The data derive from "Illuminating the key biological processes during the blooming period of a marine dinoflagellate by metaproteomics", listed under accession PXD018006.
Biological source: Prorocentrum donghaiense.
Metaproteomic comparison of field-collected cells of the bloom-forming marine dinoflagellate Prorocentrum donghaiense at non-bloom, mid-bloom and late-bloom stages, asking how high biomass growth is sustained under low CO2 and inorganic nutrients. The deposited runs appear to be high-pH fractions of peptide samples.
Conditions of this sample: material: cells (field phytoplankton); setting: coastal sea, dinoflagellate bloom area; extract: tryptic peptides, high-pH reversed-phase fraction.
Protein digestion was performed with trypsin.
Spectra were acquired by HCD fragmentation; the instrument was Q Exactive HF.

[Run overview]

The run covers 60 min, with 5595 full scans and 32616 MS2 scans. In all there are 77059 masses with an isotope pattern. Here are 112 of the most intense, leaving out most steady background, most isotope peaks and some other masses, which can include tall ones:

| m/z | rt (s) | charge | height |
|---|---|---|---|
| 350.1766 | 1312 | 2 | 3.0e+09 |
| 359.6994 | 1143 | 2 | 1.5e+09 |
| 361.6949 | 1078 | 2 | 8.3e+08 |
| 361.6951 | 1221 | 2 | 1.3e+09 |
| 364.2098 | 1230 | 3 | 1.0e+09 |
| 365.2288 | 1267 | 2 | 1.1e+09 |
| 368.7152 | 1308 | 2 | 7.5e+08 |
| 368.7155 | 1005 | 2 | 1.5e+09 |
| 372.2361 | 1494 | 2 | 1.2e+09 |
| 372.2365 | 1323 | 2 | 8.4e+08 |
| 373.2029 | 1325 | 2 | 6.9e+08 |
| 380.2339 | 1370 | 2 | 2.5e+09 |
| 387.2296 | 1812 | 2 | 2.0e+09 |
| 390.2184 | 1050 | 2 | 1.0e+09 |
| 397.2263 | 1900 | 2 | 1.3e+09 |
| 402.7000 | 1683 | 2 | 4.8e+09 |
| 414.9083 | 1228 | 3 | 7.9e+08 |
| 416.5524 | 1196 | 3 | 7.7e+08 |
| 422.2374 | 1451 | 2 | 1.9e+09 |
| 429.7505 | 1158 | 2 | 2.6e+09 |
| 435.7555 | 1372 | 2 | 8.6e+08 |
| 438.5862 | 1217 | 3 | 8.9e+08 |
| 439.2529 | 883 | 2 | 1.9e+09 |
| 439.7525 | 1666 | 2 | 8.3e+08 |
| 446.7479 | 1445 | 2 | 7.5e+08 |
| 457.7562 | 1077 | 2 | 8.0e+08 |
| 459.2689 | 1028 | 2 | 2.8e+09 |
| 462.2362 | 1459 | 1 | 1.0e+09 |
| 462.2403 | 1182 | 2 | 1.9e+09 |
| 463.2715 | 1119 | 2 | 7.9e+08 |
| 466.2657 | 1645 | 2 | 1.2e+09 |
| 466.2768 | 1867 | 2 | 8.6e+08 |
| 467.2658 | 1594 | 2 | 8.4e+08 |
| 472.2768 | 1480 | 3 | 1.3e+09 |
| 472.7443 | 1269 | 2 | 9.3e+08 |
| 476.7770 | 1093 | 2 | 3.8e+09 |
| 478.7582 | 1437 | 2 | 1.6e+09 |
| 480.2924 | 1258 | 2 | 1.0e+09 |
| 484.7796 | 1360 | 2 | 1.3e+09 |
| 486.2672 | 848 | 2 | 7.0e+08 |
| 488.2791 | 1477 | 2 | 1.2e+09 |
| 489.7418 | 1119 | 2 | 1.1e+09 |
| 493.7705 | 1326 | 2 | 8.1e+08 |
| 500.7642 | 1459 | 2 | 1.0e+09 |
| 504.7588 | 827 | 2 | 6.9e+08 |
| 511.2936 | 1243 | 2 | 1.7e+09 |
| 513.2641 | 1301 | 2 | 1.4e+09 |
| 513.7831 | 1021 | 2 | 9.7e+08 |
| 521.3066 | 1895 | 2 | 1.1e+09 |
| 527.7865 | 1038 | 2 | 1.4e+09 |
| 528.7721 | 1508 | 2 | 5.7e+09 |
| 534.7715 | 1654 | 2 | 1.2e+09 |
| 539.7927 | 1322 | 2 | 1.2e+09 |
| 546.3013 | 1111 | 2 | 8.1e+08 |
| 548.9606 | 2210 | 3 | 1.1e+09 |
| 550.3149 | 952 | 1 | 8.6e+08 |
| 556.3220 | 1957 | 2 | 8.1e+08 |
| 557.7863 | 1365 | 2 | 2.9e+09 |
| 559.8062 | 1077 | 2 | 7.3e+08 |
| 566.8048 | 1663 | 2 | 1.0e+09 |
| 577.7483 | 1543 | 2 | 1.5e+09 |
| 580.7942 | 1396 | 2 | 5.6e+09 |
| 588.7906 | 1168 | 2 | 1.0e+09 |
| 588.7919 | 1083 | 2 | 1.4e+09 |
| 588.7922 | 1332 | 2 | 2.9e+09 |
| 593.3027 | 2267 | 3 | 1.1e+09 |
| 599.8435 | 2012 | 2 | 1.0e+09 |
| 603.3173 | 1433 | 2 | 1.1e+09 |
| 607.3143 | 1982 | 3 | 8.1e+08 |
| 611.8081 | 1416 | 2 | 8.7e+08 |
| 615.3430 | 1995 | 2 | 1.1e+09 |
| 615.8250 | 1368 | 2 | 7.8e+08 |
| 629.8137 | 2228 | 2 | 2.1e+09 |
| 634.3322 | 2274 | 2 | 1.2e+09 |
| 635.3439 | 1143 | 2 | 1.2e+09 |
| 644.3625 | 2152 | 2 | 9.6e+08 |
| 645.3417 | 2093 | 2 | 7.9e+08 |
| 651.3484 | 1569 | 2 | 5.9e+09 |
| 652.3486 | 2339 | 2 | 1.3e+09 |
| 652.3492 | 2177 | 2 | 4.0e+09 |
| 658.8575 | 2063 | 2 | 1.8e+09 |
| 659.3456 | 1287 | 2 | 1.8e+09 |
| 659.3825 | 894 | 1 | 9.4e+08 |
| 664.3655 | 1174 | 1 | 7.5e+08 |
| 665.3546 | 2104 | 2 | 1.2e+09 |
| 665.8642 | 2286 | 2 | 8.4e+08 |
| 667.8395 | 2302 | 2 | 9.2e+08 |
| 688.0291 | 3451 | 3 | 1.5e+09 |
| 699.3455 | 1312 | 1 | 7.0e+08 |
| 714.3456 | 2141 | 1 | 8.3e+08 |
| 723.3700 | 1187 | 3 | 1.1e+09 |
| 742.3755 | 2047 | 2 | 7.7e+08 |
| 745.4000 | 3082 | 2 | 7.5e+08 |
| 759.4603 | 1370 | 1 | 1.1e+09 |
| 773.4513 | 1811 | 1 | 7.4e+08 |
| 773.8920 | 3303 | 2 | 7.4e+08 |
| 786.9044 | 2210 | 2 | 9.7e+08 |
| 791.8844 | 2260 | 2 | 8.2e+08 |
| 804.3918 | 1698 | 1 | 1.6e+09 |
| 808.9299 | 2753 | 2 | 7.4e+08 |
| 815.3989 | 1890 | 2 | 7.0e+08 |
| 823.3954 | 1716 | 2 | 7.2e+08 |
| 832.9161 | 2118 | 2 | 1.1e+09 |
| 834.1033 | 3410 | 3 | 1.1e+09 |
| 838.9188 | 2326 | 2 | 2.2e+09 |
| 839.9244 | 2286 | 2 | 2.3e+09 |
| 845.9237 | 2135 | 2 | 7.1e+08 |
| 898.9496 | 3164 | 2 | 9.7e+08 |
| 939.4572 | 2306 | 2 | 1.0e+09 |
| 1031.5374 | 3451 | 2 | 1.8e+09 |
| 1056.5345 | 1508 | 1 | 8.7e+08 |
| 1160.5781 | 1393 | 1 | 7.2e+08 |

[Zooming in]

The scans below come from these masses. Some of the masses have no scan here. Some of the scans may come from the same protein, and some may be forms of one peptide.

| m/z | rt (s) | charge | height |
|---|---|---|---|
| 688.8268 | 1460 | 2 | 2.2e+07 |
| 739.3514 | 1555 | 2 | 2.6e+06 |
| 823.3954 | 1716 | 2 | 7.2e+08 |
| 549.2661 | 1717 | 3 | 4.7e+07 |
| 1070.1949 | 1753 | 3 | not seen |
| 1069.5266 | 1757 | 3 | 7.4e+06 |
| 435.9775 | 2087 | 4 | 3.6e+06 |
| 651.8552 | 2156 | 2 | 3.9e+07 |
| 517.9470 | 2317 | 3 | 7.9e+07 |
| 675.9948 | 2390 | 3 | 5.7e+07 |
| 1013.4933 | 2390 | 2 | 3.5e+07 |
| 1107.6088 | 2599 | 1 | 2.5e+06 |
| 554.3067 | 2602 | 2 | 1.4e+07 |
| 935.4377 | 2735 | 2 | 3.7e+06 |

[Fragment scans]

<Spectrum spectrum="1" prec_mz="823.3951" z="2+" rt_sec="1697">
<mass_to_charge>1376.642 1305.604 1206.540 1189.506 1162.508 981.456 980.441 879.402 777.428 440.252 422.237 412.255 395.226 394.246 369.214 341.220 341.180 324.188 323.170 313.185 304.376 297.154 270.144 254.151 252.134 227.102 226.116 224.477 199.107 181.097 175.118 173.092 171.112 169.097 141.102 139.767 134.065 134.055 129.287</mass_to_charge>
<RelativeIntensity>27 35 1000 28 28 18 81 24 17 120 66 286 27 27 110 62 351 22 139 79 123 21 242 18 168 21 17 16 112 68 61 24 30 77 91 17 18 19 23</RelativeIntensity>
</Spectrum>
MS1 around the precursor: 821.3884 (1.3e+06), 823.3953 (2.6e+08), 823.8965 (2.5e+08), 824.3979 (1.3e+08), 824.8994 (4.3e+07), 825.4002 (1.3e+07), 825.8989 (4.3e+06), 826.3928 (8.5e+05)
Candidates, best first:
- APTAVPETTYYNYR 0.99
Assignments: [(175.118, "y1"), (879.402, "y6"), (980.441, "y7"), (1206.540, "y9"), (1305.604, "y10"), (1376.642, "y11"), (169.097, "b2"), (270.144, "b3"), (341.180, "b4"), (440.252, "b5"), (1189.506, "y9-17"), (252.134, "b3-18"), (323.170, "b4-18"), (422.237, "b5-18"), (141.102, "a2"), (313.185, "a4"), (412.255, "a5"), (171.112, "AV internal"), (173.092, "TA internal"), (181.097, "PT-18 internal"), (199.107, "PT internal"), (227.102, "PE internal"), (369.214, "PTAV internal")]

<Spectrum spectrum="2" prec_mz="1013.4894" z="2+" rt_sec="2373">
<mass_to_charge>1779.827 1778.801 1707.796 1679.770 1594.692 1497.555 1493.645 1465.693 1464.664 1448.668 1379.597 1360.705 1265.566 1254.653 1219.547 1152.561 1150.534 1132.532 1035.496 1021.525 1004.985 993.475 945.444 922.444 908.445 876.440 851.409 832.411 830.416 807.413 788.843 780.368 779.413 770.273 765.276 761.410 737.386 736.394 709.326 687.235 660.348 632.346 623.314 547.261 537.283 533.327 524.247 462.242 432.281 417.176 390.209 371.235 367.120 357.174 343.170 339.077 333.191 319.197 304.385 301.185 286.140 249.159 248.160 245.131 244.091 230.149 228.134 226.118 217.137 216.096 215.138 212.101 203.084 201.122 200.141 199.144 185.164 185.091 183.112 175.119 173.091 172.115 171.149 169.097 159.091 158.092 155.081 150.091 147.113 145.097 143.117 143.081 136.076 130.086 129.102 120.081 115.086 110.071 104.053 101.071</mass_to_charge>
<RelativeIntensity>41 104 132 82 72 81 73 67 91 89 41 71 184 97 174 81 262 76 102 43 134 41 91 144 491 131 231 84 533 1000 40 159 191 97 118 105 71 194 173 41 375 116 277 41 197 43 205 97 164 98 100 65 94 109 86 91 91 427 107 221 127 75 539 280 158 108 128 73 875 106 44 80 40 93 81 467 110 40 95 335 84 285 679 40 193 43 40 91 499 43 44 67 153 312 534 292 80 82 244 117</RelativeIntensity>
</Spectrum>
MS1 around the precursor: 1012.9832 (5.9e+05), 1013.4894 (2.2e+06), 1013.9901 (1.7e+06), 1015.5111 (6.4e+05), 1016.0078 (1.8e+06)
Candidates, best first:
- RGEFGIFPMDDNNTLATK 0.99
Assignments: [(147.113, "y1"), (248.160, "y2"), (319.197, "y3"), (432.281, "y4"), (533.327, "y5"), (761.410, "y7"), (876.440, "y8"), (1219.547, "y11"), (343.170, "b3"), (547.261, "b5"), (660.348, "b6"), (807.413, "b7"), (1035.496, "b9"), (1150.534, "b10"), (1265.566, "b11"), (1379.597, "b12"), (1493.645, "b13"), (1594.692, "b14"), (1778.801, "b16"), (129.102, "y1-18"), (130.086, "y1-17"), (230.149, "y2-18"), (301.185, "y3-18"), (1132.532, "b10-18"), (788.843, "b14-18^2+"), (632.346, "a6"), (779.413, "a7"), (687.235, "PMDDNN internal"), (104.053, "Imm-M"), (120.081, "Imm-F")]

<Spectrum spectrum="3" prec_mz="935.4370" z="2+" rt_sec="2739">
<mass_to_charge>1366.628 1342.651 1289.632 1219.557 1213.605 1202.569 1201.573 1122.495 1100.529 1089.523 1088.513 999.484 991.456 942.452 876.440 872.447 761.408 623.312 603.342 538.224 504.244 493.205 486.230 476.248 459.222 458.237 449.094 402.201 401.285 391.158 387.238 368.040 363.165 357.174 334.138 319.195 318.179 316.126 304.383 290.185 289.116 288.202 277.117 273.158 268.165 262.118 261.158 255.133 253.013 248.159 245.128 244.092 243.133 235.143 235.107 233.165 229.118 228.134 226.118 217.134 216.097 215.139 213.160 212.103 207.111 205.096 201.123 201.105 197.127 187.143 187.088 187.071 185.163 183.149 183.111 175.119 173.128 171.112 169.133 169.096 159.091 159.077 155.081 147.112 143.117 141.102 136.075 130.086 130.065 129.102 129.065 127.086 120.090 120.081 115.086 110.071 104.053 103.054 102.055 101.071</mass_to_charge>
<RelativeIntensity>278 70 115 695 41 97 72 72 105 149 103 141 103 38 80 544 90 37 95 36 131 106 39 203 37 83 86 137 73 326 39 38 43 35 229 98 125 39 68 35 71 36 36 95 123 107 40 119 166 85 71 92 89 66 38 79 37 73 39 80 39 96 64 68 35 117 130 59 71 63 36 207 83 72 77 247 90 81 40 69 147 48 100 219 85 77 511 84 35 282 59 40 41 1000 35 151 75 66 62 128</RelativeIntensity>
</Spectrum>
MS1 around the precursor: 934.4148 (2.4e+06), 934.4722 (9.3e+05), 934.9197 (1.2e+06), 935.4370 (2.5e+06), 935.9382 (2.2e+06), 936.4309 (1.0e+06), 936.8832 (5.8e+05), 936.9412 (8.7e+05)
Against scan 2, this peptide measures about 156.10 Da lighter. Shared peaks include that scan's y1, y2, y3, y7, y8 and y11. Moved by the same mass: that scan's b3 to 187.071 (b2 here), b5 to 391.158 (b4 here), b6 to 504.244 (b5 here).
Candidates, best first:
- GEFGIFPMDDNNTLATK 0.99
Assignments: [(147.112, "y1"), (248.159, "y2"), (319.195, "y3"), (761.408, "y7"), (876.440, "y8"), (991.456, "y9"), (1122.495, "y10"), (1219.557, "y11"), (1366.628, "y12"), (187.071, "b2"), (334.138, "b3"), (391.158, "b4"), (504.244, "b5"), (129.102, "y1-18"), (130.086, "y1-17"), (316.126, "b3-18"), (486.230, "b5-18"), (159.077, "a2"), (363.165, "a4"), (476.248, "a5"), (318.179, "FGI internal"), (102.055, "Imm-E"), (104.053, "Imm-M"), (120.081, "Imm-F")]

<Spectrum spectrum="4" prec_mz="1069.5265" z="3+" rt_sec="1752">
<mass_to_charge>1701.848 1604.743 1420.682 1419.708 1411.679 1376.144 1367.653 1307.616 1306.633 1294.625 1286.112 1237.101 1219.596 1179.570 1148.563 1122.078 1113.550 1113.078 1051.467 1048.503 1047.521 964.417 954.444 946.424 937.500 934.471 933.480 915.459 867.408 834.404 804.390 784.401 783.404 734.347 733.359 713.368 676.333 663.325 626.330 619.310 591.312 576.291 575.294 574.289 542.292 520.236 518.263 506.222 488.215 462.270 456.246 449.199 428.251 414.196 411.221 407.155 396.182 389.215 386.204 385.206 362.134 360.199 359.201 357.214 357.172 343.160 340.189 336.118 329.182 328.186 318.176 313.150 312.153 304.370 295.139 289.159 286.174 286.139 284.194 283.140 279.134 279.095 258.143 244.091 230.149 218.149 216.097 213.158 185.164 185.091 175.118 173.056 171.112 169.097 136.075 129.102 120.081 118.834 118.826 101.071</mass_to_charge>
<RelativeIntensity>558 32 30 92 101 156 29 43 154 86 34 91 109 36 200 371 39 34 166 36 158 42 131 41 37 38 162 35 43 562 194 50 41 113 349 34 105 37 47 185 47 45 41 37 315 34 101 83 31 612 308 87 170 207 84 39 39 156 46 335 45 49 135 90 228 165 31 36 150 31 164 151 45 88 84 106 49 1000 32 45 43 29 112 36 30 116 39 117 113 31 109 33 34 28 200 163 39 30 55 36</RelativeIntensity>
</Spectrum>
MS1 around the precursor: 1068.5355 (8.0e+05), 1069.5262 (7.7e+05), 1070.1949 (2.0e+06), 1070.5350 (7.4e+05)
Candidates, best first:
- GDIVAYDTEPSQTKPGQLSATNVTGGTGTAGGR 0.99
Assignments: [(175.118, "y1"), (289.159, "y3"), (360.199, "y4"), (518.263, "y6"), (676.333, "y8"), (733.359, "y9"), (834.404, "y10"), (933.480, "y11"), (1047.521, "y12"), (1148.563, "y13"), (1219.596, "y14"), (1306.633, "y15"), (1419.708, "y16"), (1701.848, "y19"), (915.459, "y20^2+"), (1122.078, "y24^2+"), (1237.101, "y26^2+"), (1376.144, "y28^2+"), (1411.679, "y29^2+"), (173.056, "b2"), (286.139, "b3"), (385.206, "b4"), (456.246, "b5"), (619.310, "b6"), (734.347, "b7"), (964.417, "b9"), (1294.625, "b26^2+"), (1113.078, "y24-18^2+"), (1113.550, "y24-17^2+"), (1367.653, "y28-17^2+"), (946.424, "b9-18"), (1286.112, "b26-17^2+"), (258.143, "a3"), (357.214, "a4"), (428.251, "a5"), (591.312, "a6"), (171.112, "VA internal"), (185.091, "PS internal"), (185.164, "IV-28 internal"), (213.158, "IV internal"), (216.097, "SQ internal"), (230.149, "TK internal"), (279.095, "YD internal"), (283.140, "PGQ internal"), (284.194, "IVA internal"), (295.139, "PSQ-18 internal"), (313.150, "PSQ internal"), (328.186, "DIV internal"), (329.182, "QLS internal"), (386.204, "GQLS internal"), (414.196, "PSQT internal"), (449.199, "VAYD internal"), (542.292, "PSQTK internal"), (101.071, "Imm-Q"), (136.075, "Imm-Y")]

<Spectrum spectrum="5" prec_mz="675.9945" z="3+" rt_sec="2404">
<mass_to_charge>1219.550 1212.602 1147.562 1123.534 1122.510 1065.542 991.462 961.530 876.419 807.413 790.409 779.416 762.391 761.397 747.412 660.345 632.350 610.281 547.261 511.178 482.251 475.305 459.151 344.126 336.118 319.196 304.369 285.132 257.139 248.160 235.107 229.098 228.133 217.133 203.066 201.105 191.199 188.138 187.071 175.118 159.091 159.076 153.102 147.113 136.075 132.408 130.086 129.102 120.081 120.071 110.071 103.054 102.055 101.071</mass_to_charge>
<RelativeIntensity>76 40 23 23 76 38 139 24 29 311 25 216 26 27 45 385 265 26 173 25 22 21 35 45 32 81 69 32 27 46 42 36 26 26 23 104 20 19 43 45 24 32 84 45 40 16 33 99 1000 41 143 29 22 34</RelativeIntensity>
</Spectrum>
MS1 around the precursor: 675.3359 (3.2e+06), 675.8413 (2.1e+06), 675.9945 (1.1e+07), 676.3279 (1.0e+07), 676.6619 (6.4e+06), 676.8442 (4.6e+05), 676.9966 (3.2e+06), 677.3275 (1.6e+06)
The same neutral mass as scan 2, in a different charge state. The peaks in common include scan 2's b5, b6, b7, y1, y2, y3 and y11.
Candidates, best first:
- RGEFGIFPMDDNNTLATK 0.90
Assignments: [(147.113, "y1"), (248.160, "y2"), (319.196, "y3"), (991.462, "y9"), (1122.510, "y10"), (1219.550, "y11"), (610.281, "y11^2+"), (547.261, "b5"), (660.345, "b6"), (807.413, "b7"), (129.102, "y1-18"), (130.086, "y1-17"), (632.350, "a6"), (779.416, "a7"), (159.076, "GE-28 internal"), (187.071, "GE internal"), (201.105, "PM-28 internal"), (229.098, "PM internal"), (344.126, "PMD internal"), (459.151, "PMDD internal"), (102.055, "Imm-E"), (120.081, "Imm-F")]

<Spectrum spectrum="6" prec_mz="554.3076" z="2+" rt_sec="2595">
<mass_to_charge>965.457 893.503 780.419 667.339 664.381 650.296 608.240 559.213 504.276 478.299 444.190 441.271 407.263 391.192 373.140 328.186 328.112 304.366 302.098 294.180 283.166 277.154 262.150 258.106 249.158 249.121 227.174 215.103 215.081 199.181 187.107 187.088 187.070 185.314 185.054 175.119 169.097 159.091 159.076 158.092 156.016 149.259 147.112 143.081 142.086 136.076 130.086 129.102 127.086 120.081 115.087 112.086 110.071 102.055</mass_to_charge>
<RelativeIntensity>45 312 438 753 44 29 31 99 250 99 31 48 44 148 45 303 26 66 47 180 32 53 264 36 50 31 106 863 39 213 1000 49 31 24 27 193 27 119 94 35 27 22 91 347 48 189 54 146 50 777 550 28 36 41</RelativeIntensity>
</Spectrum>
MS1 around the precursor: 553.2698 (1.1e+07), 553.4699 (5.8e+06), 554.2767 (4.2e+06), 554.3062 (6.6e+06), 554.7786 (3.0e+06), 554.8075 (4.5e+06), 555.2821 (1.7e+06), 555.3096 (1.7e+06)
Candidates, best first:
- DVLLYLESR 0.99
Assignments: [(175.119, "y1"), (262.150, "y2"), (391.192, "y3"), (504.276, "y4"), (667.339, "y5"), (780.419, "y6"), (893.503, "y7"), (215.103, "b2"), (328.186, "b3"), (441.271, "b4"), (158.092, "y1-17"), (187.107, "a2"), (199.181, "LL-28 internal"), (227.174, "LL internal"), (249.158, "LY-28 internal"), (277.154, "LY internal"), (102.055, "Imm-E"), (112.086, "Imm-R-17"), (136.076, "Imm-Y")]

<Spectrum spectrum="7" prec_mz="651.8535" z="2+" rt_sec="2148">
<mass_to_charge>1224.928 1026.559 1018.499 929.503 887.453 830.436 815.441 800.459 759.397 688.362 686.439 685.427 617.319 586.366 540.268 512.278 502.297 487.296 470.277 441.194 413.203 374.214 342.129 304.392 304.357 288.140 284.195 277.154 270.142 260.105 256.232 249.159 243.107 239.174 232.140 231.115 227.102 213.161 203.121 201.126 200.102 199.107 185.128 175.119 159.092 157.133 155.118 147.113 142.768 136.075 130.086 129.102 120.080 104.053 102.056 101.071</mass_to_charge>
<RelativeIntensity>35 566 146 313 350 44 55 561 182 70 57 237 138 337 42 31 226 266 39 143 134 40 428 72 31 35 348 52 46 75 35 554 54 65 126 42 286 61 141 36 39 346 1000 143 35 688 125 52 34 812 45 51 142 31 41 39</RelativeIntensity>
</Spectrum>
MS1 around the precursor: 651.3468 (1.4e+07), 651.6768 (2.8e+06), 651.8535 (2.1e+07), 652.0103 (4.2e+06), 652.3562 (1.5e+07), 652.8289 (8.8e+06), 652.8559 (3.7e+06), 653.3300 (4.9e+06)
Candidates, best first:
- YLPEDVVLQAR 0.98
Assignments: [(175.119, "y1"), (487.296, "y4"), (586.366, "y5"), (685.427, "y6"), (800.459, "y7"), (1026.559, "y9"), (277.154, "b2"), (374.214, "b3"), (929.503, "b8"), (470.277, "y4-17"), (249.159, "a2"), (342.129, "PED internal"), (441.194, "PEDV internal"), (540.268, "PEDVV internal"), (101.071, "Imm-Q"), (102.056, "Imm-E"), (136.075, "Imm-Y")]

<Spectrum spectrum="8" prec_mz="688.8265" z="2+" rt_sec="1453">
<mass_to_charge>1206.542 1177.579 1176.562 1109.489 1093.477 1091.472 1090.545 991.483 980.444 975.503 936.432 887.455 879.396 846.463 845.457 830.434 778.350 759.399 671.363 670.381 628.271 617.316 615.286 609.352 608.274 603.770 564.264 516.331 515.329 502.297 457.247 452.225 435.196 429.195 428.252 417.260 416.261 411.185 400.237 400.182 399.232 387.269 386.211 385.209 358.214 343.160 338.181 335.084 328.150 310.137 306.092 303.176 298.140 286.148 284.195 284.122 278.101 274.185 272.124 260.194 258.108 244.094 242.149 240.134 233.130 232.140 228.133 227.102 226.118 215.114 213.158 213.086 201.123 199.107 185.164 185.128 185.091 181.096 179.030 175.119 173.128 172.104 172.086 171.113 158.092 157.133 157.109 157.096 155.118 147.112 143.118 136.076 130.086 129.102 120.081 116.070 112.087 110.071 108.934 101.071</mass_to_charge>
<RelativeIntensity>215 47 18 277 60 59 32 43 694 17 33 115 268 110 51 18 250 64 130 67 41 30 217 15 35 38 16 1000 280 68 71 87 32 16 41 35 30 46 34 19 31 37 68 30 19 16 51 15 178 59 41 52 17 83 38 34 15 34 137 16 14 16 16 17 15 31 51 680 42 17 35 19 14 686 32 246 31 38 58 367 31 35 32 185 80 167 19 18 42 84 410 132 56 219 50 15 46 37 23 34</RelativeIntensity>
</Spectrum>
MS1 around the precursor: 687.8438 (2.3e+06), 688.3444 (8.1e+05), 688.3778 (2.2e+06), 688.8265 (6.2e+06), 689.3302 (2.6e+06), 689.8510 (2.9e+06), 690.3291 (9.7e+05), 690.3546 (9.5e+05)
Relative to scan 1, the neutral mass is about 269.14 Da lighter. Recurring here: scan 1's y1, y6, y7 and y9. Moved by the same mass: that scan's b5 to 171.113 (b2 here).
Candidates, best first:
- AVPETTYYNYR 0.99
Assignments: [(175.119, "y1"), (338.181, "y2"), (452.225, "y3"), (615.286, "y4"), (778.350, "y5"), (879.396, "y6"), (980.444, "y7"), (1109.489, "y8"), (1206.542, "y9"), (603.770, "y9^2+"), (171.113, "b2"), (157.109, "y1-18"), (158.092, "y1-17"), (435.196, "y3-17"), (1091.472, "y8-18"), (143.118, "a2"), (310.137, "PET-18 internal"), (328.150, "PET internal"), (429.195, "PETT internal"), (112.087, "Imm-R-17"), (136.076, "Imm-Y")]

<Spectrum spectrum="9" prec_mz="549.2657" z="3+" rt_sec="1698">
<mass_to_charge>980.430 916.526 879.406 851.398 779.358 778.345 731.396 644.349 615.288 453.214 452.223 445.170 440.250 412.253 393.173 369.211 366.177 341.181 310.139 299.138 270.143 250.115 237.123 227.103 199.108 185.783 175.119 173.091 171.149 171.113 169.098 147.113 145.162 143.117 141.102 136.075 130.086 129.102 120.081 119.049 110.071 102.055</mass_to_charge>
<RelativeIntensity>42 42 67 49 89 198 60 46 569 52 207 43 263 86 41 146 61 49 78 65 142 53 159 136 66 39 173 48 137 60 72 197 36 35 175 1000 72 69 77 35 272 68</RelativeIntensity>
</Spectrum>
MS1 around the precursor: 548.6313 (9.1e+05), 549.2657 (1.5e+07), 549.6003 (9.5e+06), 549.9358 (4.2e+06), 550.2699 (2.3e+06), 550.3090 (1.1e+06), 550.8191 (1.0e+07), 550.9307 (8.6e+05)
Same neutral mass as scan 1, at another charge and at about the same time. The peaks in common include that scan's b2, b3, b4, b5, y1, y6 and y7.
Candidates, best first:
- APTAVPETTYYNYR 0.99
Assignments: [(175.119, "y1"), (452.223, "y3"), (615.288, "y4"), (778.345, "y5"), (879.406, "y6"), (980.430, "y7"), (169.098, "b2"), (270.143, "b3"), (341.181, "b4"), (440.250, "b5"), (779.358, "y13-17^2+"), (141.102, "a2"), (412.253, "a5"), (143.117, "AV-28 internal"), (171.113, "AV internal"), (173.091, "TA internal"), (199.108, "PT internal"), (227.103, "PE internal"), (369.211, "PTAV internal"), (102.055, "Imm-E"), (136.075, "Imm-Y")]

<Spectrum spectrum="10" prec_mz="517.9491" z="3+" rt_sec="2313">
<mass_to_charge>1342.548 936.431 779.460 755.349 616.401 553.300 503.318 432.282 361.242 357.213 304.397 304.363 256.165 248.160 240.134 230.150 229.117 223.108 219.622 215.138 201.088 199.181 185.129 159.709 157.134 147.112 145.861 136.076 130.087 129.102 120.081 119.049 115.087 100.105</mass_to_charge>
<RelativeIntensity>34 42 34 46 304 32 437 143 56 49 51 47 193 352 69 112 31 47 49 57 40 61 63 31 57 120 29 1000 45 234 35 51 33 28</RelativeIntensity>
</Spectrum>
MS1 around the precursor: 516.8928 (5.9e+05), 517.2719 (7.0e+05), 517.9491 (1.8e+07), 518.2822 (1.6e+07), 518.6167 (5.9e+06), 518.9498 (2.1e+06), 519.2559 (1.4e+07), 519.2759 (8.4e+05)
Candidates, best first: none found

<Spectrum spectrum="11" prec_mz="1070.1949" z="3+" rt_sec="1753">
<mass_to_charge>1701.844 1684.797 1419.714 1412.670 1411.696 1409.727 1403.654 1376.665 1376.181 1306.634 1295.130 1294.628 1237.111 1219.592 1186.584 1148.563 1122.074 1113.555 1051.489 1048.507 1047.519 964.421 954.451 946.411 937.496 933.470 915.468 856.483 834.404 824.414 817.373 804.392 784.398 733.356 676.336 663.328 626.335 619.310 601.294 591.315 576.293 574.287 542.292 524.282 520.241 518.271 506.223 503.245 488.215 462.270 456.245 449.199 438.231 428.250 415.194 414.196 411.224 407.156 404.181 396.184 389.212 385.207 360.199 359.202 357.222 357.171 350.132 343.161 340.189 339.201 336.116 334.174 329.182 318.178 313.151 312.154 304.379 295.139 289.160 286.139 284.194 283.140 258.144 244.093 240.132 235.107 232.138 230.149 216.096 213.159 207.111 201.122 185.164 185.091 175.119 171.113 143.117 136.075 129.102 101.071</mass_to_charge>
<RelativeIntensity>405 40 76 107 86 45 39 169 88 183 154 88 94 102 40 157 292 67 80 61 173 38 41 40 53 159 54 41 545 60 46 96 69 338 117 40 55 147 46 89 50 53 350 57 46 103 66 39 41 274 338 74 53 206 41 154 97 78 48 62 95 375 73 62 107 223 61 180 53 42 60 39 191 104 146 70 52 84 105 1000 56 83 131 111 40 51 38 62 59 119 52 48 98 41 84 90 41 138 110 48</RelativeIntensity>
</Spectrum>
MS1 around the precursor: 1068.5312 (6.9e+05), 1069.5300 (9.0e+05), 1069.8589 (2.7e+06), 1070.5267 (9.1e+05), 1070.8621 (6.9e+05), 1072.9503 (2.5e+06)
Candidates, best first:
- GDIVAYDTEPSQTKPGQLSATNVTGGTGTAGGR via the M+2 peak 0.99
Assignments: [(175.119, "y1"), (232.138, "y2"), (289.160, "y3"), (360.199, "y4"), (518.271, "y6"), (676.336, "y8"), (733.356, "y9"), (834.404, "y10"), (933.470, "y11"), (1047.519, "y12"), (1148.563, "y13"), (1219.592, "y14"), (1306.634, "y15"), (1419.714, "y16"), (1701.844, "y19"), (915.468, "y20^2+"), (1122.074, "y24^2+"), (1186.584, "y25^2+"), (1237.111, "y26^2+"), (1376.181, "y28^2+"), (1411.696, "y29^2+"), (286.139, "b3"), (385.207, "b4"), (456.245, "b5"), (619.310, "b6"), (964.421, "b9"), (1294.628, "b26^2+"), (1684.797, "y19-17"), (1113.555, "y24-17^2+"), (438.231, "b5-18"), (601.294, "b6-18"), (817.373, "b8-18"), (946.411, "b9-18"), (258.144, "a3"), (428.250, "a5"), (591.315, "a6"), (143.117, "VA-28 internal"), (171.113, "VA internal"), (185.091, "PS internal"), (185.164, "IV-28 internal"), (201.122, "LS internal"), (207.111, "AY-28 internal"), (213.159, "IV internal"), (216.096, "SQ internal"), (230.149, "TK internal"), (235.107, "AY internal"), (283.140, "PGQ internal"), (284.194, "IVA internal"), (295.139, "PSQ-18 internal"), (313.151, "PSQ internal"), (329.182, "QLS internal"), (334.174, "VAY internal"), (350.132, "AYD internal"), (414.196, "PSQT internal"), (449.199, "VAYD internal"), (542.292, "PSQTK internal"), (101.071, "Imm-Q"), (136.075, "Imm-Y"), (1295.130, "b26^2+ isotope")]

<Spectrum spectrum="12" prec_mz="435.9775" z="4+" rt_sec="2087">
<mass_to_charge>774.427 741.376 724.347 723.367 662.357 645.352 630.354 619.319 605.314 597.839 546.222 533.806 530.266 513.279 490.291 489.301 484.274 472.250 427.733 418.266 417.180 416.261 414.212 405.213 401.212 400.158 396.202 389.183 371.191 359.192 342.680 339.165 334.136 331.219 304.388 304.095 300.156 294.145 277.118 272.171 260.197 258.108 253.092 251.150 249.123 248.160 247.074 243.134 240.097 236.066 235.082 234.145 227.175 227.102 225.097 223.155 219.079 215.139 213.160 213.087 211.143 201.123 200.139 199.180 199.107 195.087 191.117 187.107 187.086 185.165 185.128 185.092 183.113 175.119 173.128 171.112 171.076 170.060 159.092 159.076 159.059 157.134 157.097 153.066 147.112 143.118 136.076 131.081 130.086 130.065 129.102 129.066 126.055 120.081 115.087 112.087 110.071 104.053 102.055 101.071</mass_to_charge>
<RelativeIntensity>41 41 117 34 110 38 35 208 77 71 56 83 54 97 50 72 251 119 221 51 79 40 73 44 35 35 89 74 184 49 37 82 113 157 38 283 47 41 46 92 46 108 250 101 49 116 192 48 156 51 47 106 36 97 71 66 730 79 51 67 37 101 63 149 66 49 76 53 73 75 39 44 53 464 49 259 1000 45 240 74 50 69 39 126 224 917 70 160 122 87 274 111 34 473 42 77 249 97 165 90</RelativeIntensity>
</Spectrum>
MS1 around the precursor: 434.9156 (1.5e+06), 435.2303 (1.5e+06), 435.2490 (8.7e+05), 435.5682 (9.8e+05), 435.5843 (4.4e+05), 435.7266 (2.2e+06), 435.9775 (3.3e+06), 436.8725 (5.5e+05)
Candidates, best first:
- DMGIEQVLIGHSERR via the M+1 peak 0.99
Assignments: [(175.119, "y1"), (331.219, "y2"), (342.680, "y5^2+"), (741.376, "y6"), (371.191, "y6^2+"), (427.733, "y7^2+"), (484.274, "y8^2+"), (533.806, "y9^2+"), (597.839, "y10^2+"), (662.357, "y11^2+"), (247.074, "b2"), (304.095, "b3"), (417.180, "b4"), (546.222, "b5"), (530.266, "y4-17"), (723.367, "y6-18"), (724.347, "y6-17"), (219.079, "a2"), (389.183, "a4"), (300.156, "GIE internal"), (101.071, "Imm-Q"), (102.055, "Imm-E"), (104.053, "Imm-M"), (110.071, "Imm-H"), (112.087, "Imm-R-17")]

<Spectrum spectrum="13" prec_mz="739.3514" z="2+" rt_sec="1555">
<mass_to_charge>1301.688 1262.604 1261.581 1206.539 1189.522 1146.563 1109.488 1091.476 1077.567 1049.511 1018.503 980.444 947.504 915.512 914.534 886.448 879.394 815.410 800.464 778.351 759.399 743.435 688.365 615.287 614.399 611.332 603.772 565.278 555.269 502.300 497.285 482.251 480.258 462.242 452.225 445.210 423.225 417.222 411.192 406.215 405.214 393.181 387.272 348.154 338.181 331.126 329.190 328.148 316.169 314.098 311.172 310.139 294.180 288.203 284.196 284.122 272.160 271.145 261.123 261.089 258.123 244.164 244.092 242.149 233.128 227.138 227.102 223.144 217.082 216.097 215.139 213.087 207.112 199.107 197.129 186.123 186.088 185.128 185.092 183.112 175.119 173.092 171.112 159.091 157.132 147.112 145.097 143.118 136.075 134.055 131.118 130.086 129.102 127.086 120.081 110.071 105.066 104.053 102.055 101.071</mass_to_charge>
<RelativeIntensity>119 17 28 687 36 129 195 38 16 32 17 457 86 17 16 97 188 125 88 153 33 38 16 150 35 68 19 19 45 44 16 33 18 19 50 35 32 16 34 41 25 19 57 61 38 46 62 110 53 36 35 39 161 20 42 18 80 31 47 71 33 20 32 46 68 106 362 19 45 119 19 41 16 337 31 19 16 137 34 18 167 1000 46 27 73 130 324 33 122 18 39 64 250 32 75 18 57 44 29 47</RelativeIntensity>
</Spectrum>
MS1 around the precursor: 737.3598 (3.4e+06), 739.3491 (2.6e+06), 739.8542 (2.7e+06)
Compared with scan 8, this peptide measures about 101.05 Da heavier. The peaks in common include that scan's y3, y4, y5, y6, y7, y8, y9 and y9^2+. Moved by the same mass: that scan's b2 to 272.160 (b3 here).
Candidates, best first:
- TAVPETTYYNYR 0.99
Assignments: [(175.119, "y1"), (338.181, "y2"), (452.225, "y3"), (615.287, "y4"), (778.351, "y5"), (879.394, "y6"), (980.444, "y7"), (1109.488, "y8"), (1206.539, "y9"), (603.772, "y9^2+"), (173.092, "b2"), (272.160, "b3"), (1091.476, "y8-18"), (1189.522, "y9-17"), (145.097, "a2"), (244.164, "a3"), (143.118, "AV-28 internal"), (171.112, "AV internal"), (197.129, "VP internal"), (199.107, "PE-28 internal"), (227.102, "PE internal"), (310.139, "PET-18 internal"), (328.148, "PET internal"), (102.055, "Imm-E"), (136.075, "Imm-Y")]

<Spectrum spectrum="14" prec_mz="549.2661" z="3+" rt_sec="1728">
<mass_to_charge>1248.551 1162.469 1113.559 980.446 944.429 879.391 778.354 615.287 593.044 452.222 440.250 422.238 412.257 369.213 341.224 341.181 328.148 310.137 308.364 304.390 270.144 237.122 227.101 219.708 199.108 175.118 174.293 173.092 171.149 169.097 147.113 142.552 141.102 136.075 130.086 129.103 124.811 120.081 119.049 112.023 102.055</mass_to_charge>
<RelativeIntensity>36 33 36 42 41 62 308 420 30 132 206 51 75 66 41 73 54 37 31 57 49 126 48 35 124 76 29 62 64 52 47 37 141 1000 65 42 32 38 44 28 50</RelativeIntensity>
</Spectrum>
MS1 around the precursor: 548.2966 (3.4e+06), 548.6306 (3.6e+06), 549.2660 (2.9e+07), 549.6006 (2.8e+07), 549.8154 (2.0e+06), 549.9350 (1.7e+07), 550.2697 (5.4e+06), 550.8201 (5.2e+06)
The same neutral mass as scan 1, at another charge. Shared peaks include that scan's b2, b3, b4, b5, y1, y6 and y7.
Candidates, best first:
- APTAVPETTYYNYR 0.99
Assignments: [(175.118, "y1"), (452.222, "y3"), (615.287, "y4"), (778.354, "y5"), (879.391, "y6"), (980.446, "y7"), (169.097, "b2"), (270.144, "b3"), (341.181, "b4"), (440.250, "b5"), (422.238, "b5-18"), (141.102, "a2"), (412.257, "a5"), (173.092, "TA internal"), (199.108, "PT internal"), (227.101, "PE internal"), (310.137, "PET-18 internal"), (328.148, "PET internal"), (369.213, "PTAV internal"), (102.055, "Imm-E"), (136.075, "Imm-Y")]

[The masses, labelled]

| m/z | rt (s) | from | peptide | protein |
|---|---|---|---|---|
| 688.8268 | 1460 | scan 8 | AVPETTYYNYR | Uncharacterized protein (A0ABN9UY06) |
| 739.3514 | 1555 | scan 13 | TAVPETTYYNYR | Uncharacterized protein (A0ABN9UY06) |
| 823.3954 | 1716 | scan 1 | APTAVPETTYYNYR | Uncharacterized protein (A0ABN9UY06) |
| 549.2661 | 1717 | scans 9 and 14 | APTAVPETTYYNYR | Uncharacterized protein (A0ABN9UY06) |
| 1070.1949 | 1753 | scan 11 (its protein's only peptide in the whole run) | GDIVAYDTEPSQTKPGQLSATNVTGGTGTAGGR via the M+2 peak | CSD domain-containing protein (A0ABN9UET5) (rests on one peptide) |
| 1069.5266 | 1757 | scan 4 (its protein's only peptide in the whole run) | GDIVAYDTEPSQTKPGQLSATNVTGGTGTAGGR | CSD domain-containing protein (A0ABN9UET5) (rests on one peptide) |
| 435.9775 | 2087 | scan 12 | DMGIEQVLIGHSERR via the M+1 peak | Triosephosphate isomerase (A0ABN9Y8M7) |
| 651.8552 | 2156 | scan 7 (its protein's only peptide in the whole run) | YLPEDVVLQAR | Uncharacterized protein (A0ABN9UKS6) (rests on one peptide) |
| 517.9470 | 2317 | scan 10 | not assigned | - |
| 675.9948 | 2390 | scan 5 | RGEFGIFPMDDNNTLATK | Triosephosphate isomerase (A0ABN9Y8M7) |
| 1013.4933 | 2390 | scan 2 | RGEFGIFPMDDNNTLATK | Triosephosphate isomerase (A0ABN9Y8M7) |
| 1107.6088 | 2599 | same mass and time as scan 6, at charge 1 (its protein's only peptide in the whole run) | DVLLYLESR | Nop domain-containing protein (A0ABN9W513) (rests on one peptide) |
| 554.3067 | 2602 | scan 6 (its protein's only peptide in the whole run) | DVLLYLESR | Nop domain-containing protein (A0ABN9W513) (rests on one peptide) |
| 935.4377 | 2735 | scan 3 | GEFGIFPMDDNNTLATK | Triosephosphate isomerase (A0ABN9Y8M7) |

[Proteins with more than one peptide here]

- Scans 1, 8, 9, 13 and 14: 3 peptides of Uncharacterized protein (PCOR1329_LOCUS52153, A0ABN9UY06, Prorocentrum cordatum). These scans cover residues 107-120 of its 257 residues.
- Scans 2, 3, 5 and 12: 3 peptides of Triosephosphate isomerase (PCOR1329_LOCUS83535, A0ABN9Y8M7, Prorocentrum cordatum). These scans cover residues 146-177 of its 247 residues.